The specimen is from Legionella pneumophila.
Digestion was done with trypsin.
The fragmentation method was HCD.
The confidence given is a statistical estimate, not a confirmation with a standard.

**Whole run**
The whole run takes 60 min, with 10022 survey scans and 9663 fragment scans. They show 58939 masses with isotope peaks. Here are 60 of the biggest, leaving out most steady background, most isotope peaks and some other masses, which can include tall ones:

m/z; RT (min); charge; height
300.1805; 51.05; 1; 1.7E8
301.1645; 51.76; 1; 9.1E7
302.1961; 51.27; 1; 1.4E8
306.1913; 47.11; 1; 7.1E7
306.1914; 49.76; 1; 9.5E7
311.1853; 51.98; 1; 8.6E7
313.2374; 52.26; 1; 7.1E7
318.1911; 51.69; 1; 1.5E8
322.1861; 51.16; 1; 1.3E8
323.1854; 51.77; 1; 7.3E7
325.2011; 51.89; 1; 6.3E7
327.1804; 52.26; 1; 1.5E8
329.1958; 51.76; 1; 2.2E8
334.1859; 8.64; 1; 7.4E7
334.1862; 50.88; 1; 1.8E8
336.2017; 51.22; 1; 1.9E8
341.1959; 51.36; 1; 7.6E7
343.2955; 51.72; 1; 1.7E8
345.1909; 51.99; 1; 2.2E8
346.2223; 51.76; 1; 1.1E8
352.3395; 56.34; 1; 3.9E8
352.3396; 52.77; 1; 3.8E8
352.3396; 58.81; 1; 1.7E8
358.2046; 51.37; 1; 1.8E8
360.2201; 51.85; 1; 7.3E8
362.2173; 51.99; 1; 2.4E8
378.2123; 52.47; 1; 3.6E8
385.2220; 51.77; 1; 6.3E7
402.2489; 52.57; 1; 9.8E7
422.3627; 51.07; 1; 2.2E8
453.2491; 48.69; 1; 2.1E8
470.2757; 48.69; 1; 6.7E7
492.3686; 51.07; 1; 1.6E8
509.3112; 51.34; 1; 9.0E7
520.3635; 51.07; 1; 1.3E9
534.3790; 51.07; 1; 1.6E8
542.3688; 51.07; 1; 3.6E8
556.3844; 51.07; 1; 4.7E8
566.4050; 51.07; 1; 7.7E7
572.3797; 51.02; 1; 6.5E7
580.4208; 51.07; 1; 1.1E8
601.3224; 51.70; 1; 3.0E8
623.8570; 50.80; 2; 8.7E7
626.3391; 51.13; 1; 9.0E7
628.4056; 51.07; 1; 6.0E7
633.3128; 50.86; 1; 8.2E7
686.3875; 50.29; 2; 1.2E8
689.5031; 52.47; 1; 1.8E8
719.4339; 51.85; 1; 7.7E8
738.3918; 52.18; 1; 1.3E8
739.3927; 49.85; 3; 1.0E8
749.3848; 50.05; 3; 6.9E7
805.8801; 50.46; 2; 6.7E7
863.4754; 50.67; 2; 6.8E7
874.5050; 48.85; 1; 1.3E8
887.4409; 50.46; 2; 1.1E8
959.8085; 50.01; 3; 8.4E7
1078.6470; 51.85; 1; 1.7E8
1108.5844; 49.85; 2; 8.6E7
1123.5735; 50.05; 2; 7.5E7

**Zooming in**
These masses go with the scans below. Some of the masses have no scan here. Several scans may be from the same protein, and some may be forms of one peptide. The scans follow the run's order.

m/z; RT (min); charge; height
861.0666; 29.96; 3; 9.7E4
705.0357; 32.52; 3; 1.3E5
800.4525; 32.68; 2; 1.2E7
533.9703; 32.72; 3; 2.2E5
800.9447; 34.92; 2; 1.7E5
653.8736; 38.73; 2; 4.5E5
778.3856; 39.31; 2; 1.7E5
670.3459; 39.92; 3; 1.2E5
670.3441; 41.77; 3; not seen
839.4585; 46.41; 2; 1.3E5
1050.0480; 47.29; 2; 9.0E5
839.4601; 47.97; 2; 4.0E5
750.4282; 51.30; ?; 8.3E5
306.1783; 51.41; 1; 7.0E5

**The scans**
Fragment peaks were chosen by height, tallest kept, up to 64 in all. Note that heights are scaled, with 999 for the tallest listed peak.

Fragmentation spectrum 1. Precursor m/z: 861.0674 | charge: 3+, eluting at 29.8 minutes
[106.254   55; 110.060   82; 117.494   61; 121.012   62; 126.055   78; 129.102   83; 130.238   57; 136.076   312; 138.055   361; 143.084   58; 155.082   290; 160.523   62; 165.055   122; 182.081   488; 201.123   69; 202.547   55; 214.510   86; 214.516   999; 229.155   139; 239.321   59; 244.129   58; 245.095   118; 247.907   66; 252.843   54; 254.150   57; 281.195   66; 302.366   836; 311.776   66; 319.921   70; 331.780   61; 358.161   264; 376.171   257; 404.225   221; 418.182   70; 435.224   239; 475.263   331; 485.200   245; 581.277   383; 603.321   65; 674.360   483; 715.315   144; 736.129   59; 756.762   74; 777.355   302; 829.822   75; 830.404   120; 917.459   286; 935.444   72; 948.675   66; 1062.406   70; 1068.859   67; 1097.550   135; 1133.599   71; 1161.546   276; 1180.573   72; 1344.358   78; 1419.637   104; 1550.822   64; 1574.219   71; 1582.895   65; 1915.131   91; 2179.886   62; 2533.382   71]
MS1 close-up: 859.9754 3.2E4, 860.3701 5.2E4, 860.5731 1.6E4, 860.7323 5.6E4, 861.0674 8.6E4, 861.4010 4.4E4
Ions assigned:
- y7, 674.360
- y11++, 581.277
- y5, 475.263
- y9, 917.459
- y11, 1161.546
- internal-PASND, 485.200
- y4, 404.225
- y11-CH4SO, 1097.550
- b7-H2O, 830.404
- b13, 1419.637
- b8, 935.444
- y6, 603.321
Suggested sequence: ESNKLEFSPASNDPM[Oxidation]GWAQAGTAR via the M+1 peak
P(correct): 45%
Next best: ESNKIEFSPASNDPM[Oxidation]GWAQAGTAR via the M+1 peak [45%]
From: Large ribosomal subunit protein uL6 (rplF, Q5ZYM8)

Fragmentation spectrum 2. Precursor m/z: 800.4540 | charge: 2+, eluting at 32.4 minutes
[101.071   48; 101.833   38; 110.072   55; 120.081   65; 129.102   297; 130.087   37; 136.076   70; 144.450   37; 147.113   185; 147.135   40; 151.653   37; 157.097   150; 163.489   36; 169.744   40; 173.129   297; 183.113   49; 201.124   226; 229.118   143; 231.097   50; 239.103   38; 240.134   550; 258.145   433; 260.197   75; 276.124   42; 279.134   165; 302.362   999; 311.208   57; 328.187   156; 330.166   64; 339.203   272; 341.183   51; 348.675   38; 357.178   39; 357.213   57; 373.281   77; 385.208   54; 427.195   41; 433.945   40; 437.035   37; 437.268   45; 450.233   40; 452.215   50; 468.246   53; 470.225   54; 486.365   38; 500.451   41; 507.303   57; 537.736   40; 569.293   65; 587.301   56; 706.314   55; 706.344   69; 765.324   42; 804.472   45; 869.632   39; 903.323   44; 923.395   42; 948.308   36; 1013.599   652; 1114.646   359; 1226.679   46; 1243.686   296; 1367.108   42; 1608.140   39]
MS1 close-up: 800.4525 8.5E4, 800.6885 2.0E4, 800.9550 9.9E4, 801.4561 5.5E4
Ions assigned:
- y9, 1013.599
- b3-H2O, 240.134
- b3, 258.145
- y10, 1114.646
- a2, 129.102
- internal-VT-CO, 173.129
- y11, 1243.686
- b4-H2O, 339.203
- internal-VT, 201.124
- y1, 147.113
- b2, 157.097
- internal-VE, 229.118
- y3, 373.281
- y2, 260.197
- b6-H2O, 569.293
- internal-TVE, 330.166
- b4, 357.213
- y9++, 507.303
- b6, 587.301
- b5-H2O, 468.246
- internal-ET, 231.097
- internal-VT-H2O, 183.113
- internal-TPNN, 427.195
- y4, 486.365
- y1-NH3, 130.087
Suggested sequence: GVTVETPNNTTILLK
P(correct): 99%
From: Large ribosomal subunit protein uL6 (rplF, Q5ZYM8)

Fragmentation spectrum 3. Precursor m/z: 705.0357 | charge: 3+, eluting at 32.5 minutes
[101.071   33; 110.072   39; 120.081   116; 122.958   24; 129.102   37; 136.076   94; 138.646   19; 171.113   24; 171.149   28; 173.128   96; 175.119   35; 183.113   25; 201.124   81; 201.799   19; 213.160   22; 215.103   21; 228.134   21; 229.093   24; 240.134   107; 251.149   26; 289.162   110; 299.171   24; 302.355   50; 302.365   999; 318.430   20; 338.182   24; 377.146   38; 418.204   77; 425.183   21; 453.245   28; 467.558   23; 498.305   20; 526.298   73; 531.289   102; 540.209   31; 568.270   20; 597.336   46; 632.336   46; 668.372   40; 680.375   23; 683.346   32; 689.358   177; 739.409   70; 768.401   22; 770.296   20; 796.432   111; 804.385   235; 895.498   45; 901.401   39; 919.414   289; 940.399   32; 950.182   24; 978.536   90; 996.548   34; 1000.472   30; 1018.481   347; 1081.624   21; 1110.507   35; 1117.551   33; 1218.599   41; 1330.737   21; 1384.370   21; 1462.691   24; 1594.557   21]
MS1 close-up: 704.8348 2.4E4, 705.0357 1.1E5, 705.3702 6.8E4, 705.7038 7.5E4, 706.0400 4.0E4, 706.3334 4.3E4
Ions assigned:
- y9, 1018.481
- y8, 919.414
- y7, 804.385
- y6, 689.358
- b9, 796.432
- y2, 289.162
- y4, 531.289
- internal-VT-CO, 173.128
- b11-H2O, 978.536
- internal-VT, 201.124
- y3, 418.204
- b5, 526.298
- b8, 739.409
- y5, 632.336
- b6, 597.336
- b10, 895.498
- y11, 1218.599
- b7, 668.372
- y8-H2O, 901.401
- y1, 175.119
- b11, 996.548
- immonium Q, 101.071
- y10, 1117.551
- y9-H2O, 1000.472
- internal-VT-H2O, 183.113
- b2, 171.113
- b3, 299.171
- internal-QV, 228.134
- internal-VD, 215.103
- a5, 498.305
Suggested sequence: LGQQVAAAGVTVVDDGTLENR
P(correct): 99%
From: Metalloprotease TldD (tldD, A0AAN5PG15)

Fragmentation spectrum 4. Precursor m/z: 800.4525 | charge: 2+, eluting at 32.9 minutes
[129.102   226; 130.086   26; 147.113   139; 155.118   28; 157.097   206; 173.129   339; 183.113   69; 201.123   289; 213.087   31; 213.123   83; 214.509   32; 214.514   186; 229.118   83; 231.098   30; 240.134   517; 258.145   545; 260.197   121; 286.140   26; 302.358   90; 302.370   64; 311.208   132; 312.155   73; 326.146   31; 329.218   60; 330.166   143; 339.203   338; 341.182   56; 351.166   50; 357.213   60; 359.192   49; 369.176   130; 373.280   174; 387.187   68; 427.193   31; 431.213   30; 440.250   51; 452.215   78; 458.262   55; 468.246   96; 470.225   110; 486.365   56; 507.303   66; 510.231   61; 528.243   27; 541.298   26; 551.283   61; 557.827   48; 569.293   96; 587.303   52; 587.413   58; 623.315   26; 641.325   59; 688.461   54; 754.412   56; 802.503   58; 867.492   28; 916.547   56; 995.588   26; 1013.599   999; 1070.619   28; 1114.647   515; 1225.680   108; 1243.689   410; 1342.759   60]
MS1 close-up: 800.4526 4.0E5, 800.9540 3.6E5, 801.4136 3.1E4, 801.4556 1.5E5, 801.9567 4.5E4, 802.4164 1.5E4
The same precursor as scan 2. Shared peaks include that scan's y1, y2, y3, y4, y9, y9++, y10 and y11.
Ions assigned:
- y9, 1013.599
- b3, 258.145
- b3-H2O, 240.134
- y10, 1114.647
- y11, 1243.689
- internal-VT-CO, 173.129
- b4-H2O, 339.203
- internal-VT, 201.123
- a2, 129.102
- b2, 157.097
- y3, 373.280
- internal-TVE, 330.166
- y1, 147.113
- y2, 260.197
- y11-H2O, 1225.680
- b5-H2O, 468.246
- b6-H2O, 569.293
- internal-VE, 229.118
- internal-TVE-H2O, 312.155
- internal-VT-H2O, 183.113
- y9++, 507.303
- b4, 357.213
- y12, 1342.759
- a4, 329.218
- internal-PNNTTI, 641.325
- y5, 587.413
- y7, 802.503
- y8, 916.547
- y4, 486.365
- y6, 688.461
- b6, 587.303
- y10++, 557.827
- internal-TPNN, 427.193
- internal-ET-H2O, 213.087
- internal-PNN, 326.146
- internal-TVET, 431.213
- internal-ET, 231.098
- internal-PNNTT, 528.243
- y1-NH3, 130.086
- y9-H2O, 995.588
Suggested sequence: GVTVETPNNTTILLK
P(correct): 99%
From: Large ribosomal subunit protein uL6 (rplF, Q5ZYM8)

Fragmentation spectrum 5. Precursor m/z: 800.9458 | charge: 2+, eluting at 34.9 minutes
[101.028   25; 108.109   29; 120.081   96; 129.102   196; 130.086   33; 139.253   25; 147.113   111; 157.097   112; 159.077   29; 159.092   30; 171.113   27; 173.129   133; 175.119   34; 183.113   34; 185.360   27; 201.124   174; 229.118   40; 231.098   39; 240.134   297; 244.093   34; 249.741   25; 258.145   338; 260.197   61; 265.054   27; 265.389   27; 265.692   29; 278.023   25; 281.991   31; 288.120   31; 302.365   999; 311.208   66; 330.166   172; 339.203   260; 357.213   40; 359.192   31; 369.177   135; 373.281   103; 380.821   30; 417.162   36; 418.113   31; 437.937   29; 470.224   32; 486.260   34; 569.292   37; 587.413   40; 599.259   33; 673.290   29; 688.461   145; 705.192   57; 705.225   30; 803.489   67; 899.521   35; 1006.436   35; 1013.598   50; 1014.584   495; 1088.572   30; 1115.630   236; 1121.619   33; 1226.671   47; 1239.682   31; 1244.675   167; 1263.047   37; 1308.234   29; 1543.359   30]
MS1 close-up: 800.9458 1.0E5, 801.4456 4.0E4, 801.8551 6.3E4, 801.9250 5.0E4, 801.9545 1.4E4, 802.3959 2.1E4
Compared with scan 2, this peptide measures about 0.98 Da heavier. Shared peaks include scan 2's b2, b3, b4, y1, y2 and y3. Moved by the same mass: scan 2's y9 to 1014.584, y10 to 1115.630, y11 to 1244.675.
Ions assigned:
- y9, 1014.584
- b3, 258.145
- b3-H2O, 240.134
- b4-H2O, 339.203
- y10, 1115.630
- a2, 129.102
- internal-VT, 201.124
- internal-TVE, 330.166
- y11, 1244.675
- y6, 688.461
- internal-VT-CO, 173.129
- b2, 157.097
- y1, 147.113
- y3, 373.281
- y7, 803.489
- y2, 260.197
- y11-H2O, 1226.671
- y5, 587.413
- b4, 357.213
- internal-VE, 229.118
- internal-ET, 231.098
- b6-H2O, 569.292
- y8-H2O, 899.521
- internal-VT-H2O, 183.113
- b5, 486.260
- y1-NH3, 130.086
Suggested sequence: GVTVETPNN[Deamidated]TTILLK
P(correct): 98%
From: Large ribosomal subunit protein uL6 (rplF, Q5ZYM8)

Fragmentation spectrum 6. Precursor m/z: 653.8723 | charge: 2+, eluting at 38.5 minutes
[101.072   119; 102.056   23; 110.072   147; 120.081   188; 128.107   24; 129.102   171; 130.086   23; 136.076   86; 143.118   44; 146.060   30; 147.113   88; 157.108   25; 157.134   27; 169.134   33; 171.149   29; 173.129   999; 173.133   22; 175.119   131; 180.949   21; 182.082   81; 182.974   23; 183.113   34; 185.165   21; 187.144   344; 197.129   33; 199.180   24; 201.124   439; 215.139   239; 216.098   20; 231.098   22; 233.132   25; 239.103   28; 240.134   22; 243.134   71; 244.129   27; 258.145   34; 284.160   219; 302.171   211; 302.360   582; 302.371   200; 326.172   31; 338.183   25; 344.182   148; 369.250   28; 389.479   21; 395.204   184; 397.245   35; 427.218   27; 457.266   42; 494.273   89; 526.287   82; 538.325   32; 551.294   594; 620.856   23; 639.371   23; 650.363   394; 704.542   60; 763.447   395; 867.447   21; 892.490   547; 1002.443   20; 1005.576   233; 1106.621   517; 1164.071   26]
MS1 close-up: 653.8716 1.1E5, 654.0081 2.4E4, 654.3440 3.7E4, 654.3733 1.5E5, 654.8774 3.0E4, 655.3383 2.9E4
Ions assigned:
- a2, 173.129
- y5, 551.294
- y8, 892.490
- y10, 1106.621
- b2, 201.124
- y7, 763.447
- y6, 650.363
- internal-TL-CO, 187.144
- internal-TL, 215.139
- y9, 1005.576
- b3-H2O, 284.160
- b3, 302.171
- y3, 395.204
- internal-TLE, 344.182
- y1, 175.119
- y4, 494.273
- immonium Y, 136.076
- b5-H2O, 526.287
- internal-LE, 243.134
- internal-TLEL, 457.266
- b4-H2O, 397.245
- b2-H2O, 183.113
- internal-TL-H2O, 197.129
- internal-TLE-H2O, 326.172
- internal-LVGV, 369.250
- y2, 338.183
- y1-H2O, 157.108
- immonium E, 102.056
- b6-H2O, 639.371
Suggested sequence: TVTLELVGVGYR
P(correct): 99%
From: Large ribosomal subunit protein uL6 (rplF, Q5ZYM8)

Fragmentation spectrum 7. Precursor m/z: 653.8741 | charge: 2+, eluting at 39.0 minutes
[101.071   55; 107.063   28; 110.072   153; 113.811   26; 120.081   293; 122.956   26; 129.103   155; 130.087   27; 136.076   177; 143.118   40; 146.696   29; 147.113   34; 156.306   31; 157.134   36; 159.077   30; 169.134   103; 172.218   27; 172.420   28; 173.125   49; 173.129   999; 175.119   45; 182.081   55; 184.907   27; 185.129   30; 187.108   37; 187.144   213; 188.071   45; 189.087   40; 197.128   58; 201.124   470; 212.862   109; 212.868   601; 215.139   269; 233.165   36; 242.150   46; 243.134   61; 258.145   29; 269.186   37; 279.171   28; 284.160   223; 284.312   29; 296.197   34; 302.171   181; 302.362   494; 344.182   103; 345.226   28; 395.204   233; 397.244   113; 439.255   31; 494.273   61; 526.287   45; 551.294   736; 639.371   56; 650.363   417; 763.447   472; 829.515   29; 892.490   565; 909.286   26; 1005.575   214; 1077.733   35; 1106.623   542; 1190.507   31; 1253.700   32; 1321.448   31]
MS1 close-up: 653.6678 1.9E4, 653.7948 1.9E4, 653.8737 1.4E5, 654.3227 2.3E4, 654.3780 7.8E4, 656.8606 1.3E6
The same precursor as scan 6. Shared peaks include that scan's y3, y4, y5, y6, y7, y8, y9 and y10.
Ions assigned:
- a2, 173.129
- y5, 551.294
- y8, 892.490
- y10, 1106.623
- y7, 763.447
- b2, 201.124
- y6, 650.363
- internal-TL, 215.139
- y3, 395.204
- b3-H2O, 284.160
- y9, 1005.575
- internal-TL-CO, 187.144
- b3, 302.171
- immonium Y, 136.076
- b4-H2O, 397.244
- internal-TLE, 344.182
- internal-LE, 243.134
- y4, 494.273
- internal-TL-H2O, 197.128
- b6-H2O, 639.371
- y1, 175.119
- b5-H2O, 526.287
Suggested sequence: TVTLELVGVGYR
P(correct): 99%
From: Large ribosomal subunit protein uL6 (rplF, Q5ZYM8)

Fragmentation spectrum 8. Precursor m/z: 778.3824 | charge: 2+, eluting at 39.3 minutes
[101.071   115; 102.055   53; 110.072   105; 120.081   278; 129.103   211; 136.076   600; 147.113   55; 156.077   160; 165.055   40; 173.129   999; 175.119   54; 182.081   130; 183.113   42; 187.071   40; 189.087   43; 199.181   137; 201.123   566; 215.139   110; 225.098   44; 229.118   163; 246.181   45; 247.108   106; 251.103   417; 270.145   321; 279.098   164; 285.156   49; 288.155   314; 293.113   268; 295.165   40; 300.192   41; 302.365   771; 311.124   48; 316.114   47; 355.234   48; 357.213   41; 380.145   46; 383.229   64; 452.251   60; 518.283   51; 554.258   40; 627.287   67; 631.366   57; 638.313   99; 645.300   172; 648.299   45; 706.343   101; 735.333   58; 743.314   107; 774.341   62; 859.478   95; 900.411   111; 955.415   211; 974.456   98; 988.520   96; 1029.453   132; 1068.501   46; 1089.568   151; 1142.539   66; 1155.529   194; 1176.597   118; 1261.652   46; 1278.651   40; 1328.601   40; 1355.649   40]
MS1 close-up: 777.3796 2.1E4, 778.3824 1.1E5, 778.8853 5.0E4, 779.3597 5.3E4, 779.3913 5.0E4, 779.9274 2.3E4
Ions assigned:
- a2, 173.129
- immonium Y, 136.076
- b2, 201.123
- internal-YS, 251.103
- b3-H2O, 270.145
- b3, 288.155
- y2-H2O, 293.113
- y8, 955.415
- y10, 1155.529
- y1, 182.081
- immonium H, 110.072
- b4-H2O, 383.229
- y6, 735.333
- immonium E, 102.055
- y2, 311.124
- y9, 1068.501
- y5, 648.299
- internal-SH, 225.098
- b2-H2O, 183.113
- y12, 1355.649
Suggested sequence: SISLSLGYSHSIEY
P(correct): 90%
From: Large ribosomal subunit protein uL6 (rplF, Q5ZYM8)

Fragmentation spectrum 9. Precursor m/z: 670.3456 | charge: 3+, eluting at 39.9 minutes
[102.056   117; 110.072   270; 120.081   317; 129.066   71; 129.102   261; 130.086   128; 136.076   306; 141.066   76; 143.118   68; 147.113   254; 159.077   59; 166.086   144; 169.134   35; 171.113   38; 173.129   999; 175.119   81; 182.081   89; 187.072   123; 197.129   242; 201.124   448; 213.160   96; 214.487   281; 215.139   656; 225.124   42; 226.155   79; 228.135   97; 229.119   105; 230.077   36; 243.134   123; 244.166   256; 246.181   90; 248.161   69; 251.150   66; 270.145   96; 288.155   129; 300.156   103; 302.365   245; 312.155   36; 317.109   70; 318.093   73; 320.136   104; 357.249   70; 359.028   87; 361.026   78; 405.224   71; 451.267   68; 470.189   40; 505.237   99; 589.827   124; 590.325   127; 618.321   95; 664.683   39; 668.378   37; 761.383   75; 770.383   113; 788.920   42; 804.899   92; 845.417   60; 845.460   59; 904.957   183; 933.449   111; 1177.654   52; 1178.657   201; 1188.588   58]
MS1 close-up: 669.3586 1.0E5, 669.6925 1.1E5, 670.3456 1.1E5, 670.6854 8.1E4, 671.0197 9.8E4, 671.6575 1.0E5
Against scan 8, this peptide measures about 453.26 Da heavier. Recurring here: scan 8's b2 and b3. Moved by the same mass: scan 8's y6 to 1188.588 (y10 here).
Ions assigned:
- a2, 173.129
- b2, 201.124
- immonium Y, 136.076
- immonium H, 110.072
- y1-H2O, 129.102
- y2, 244.166
- y1, 147.113
- y16++, 904.957
- b3, 288.155
- y1-NH3, 130.086
- immonium E, 102.056
- b3-H2O, 270.145
- y14++, 804.899
- y2-H2O, 226.155
- y13++, 761.383
- y3, 357.249
- y10, 1188.588
Suggested sequence: SISLSLGYSHSIEYDLPK
P(correct): 90%
From: Large ribosomal subunit protein uL6 (rplF, Q5ZYM8)

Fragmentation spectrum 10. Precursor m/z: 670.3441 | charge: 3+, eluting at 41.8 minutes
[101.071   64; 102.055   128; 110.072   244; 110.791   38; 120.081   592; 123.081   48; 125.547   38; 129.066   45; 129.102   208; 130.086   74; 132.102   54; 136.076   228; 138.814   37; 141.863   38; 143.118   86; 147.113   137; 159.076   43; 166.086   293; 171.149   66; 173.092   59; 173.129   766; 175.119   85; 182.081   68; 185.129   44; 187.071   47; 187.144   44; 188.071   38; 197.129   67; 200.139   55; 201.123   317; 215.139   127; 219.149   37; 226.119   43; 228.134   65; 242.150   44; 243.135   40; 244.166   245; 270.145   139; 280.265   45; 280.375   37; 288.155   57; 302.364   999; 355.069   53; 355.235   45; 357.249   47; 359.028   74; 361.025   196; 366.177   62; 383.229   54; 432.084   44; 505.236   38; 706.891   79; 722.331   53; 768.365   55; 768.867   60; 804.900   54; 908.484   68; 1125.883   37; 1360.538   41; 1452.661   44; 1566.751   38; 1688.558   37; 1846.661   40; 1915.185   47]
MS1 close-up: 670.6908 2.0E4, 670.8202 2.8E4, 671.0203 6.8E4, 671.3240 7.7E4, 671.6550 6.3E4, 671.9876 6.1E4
The same precursor as scan 9, but 2 min later. Recurring here: scan 9's b2, b3, y1, y2, y3 and y14++.
Ions assigned:
- a2, 173.129
- b2, 201.123
- y2, 244.166
- immonium H, 110.072
- immonium Y, 136.076
- y1-H2O, 129.102
- b3-H2O, 270.145
- y1, 147.113
- immonium E, 102.055
- y1-NH3, 130.086
- b3, 288.155
- y14++, 804.900
- b4-H2O, 383.229
- y3, 357.249
Suggested sequence: SISLSLGYSHSIEYDLPK
P(correct): 90%
From: Large ribosomal subunit protein uL6 (rplF, Q5ZYM8)

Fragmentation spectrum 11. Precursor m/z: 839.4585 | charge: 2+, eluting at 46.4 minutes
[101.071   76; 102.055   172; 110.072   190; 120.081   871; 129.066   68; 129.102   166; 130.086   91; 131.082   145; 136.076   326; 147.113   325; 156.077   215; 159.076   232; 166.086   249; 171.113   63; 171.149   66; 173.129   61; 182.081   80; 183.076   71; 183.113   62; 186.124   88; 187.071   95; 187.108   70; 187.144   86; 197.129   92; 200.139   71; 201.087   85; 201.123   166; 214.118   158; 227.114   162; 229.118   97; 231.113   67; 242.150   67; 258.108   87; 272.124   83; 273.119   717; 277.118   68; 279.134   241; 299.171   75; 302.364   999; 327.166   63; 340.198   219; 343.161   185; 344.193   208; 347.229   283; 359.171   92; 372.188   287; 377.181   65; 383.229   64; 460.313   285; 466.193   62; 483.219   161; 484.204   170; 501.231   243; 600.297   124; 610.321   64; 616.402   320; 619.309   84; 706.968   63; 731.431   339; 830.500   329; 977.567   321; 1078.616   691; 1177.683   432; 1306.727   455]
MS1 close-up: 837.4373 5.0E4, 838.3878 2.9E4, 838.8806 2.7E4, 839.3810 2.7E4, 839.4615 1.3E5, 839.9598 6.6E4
Ions assigned:
- immonium F, 120.081
- b3, 273.119
- y10, 1078.616
- y12, 1306.727
- y11, 1177.683
- y7, 731.431
- y8, 830.500
- y1, 147.113
- y9, 977.567
- y6, 616.402
- b4, 372.188
- y4, 460.313
- y3, 347.229
- b5, 501.231
- b2, 159.076
- a4, 344.193
- internal-NVE, 343.161
- immonium E, 102.055
- b5-NH3, 484.204
- y1-H2O, 129.102
- internal-VT, 201.123
- b5-H2O, 483.219
- internal-NV, 214.118
- a2, 131.082
- b6, 600.297
- internal-VE, 229.118
- y1-NH3, 130.086
- internal-NV-CO, 186.124
- internal-VDG, 272.124
- internal-VT-H2O, 183.113
- internal-VT-CO, 173.129
Suggested sequence: SANVEVTFVDGVITVK
P(correct): 99%
From: Large ribosomal subunit protein uL6 (rplF, Q5ZYM8)

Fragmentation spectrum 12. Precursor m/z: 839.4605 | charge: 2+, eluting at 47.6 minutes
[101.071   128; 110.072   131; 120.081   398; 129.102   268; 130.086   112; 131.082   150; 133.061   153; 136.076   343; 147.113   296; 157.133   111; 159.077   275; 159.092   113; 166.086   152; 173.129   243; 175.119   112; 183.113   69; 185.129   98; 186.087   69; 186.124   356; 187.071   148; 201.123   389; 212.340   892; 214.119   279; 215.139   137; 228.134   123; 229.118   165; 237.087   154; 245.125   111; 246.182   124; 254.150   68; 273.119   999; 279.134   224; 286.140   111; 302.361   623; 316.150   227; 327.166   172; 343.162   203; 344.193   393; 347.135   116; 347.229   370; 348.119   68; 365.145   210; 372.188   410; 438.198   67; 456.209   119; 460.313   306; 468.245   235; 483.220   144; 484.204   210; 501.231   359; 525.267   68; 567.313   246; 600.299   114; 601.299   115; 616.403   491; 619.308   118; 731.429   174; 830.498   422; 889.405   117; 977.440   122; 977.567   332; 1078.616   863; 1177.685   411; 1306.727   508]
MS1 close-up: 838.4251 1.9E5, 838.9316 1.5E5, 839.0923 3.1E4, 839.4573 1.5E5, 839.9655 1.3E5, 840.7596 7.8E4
The same precursor as scan 11. Recurring here: scan 11's y4, y6, y7, y8, y9, y10, y11 and y12.
Ions assigned:
- b3, 273.119
- y10, 1078.616
- y12, 1306.727
- y6, 616.403
- y8, 830.498
- y11, 1177.685
- b4, 372.188
- immonium F, 120.081
- a4, 344.193
- internal-VT, 201.123
- y3, 347.229
- b5, 501.231
- internal-NV-CO, 186.124
- y9, 977.567
- y4, 460.313
- y1, 147.113
- internal-NV, 214.119
- b2, 159.077
- y1-H2O, 129.102
- internal-VT-CO, 173.129
- b5-NH3, 484.204
- internal-NVE, 343.162
- y7, 731.429
- internal-VE, 229.118
- a2, 131.082
- b5-H2O, 483.220
- internal-IT, 215.139
- y2, 246.182
- b6, 600.299
- y1-NH3, 130.086
- a3, 245.125
- internal-AN, 186.087
- internal-VT-H2O, 183.113
Suggested sequence: SANVEVTFVDGVITVK
P(correct): 99%
From: Large ribosomal subunit protein uL6 (rplF, Q5ZYM8)

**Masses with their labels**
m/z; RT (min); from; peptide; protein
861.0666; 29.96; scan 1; ESNKLEFSPASNDPM[Oxidation]GWAQAGTAR via the M+1 peak (I or L uncertain); rplF
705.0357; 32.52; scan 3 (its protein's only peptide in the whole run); LGQQVAAAGVTVVDDGTLENR; tldD (rests on one peptide)
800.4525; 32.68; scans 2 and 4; GVTVETPNNTTILLK; rplF
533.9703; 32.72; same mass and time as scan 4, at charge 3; GVTVETPNNTTILLK; rplF
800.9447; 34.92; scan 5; GVTVETPNN[Deamidated]TTILLK; rplF
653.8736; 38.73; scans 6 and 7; TVTLELVGVGYR; rplF
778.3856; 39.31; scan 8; SISLSLGYSHSIEY; rplF
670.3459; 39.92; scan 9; SISLSLGYSHSIEYDLPK; rplF
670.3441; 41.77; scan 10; SISLSLGYSHSIEYDLPK; rplF
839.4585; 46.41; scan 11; SANVEVTFVDGVITVK; rplF
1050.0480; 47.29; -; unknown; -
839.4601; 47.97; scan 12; SANVEVTFVDGVITVK; rplF
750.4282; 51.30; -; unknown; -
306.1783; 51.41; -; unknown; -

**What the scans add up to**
- Scans 1, 2, 4, 5, 6, 7, 8, 9, 10, 11 and 12: 6 peptides of Large ribosomal subunit protein uL6 (rplF, Q5ZYM8). These scans cover residues 12-27, 48-71, 86-97 and 104-136 of its 179 residues.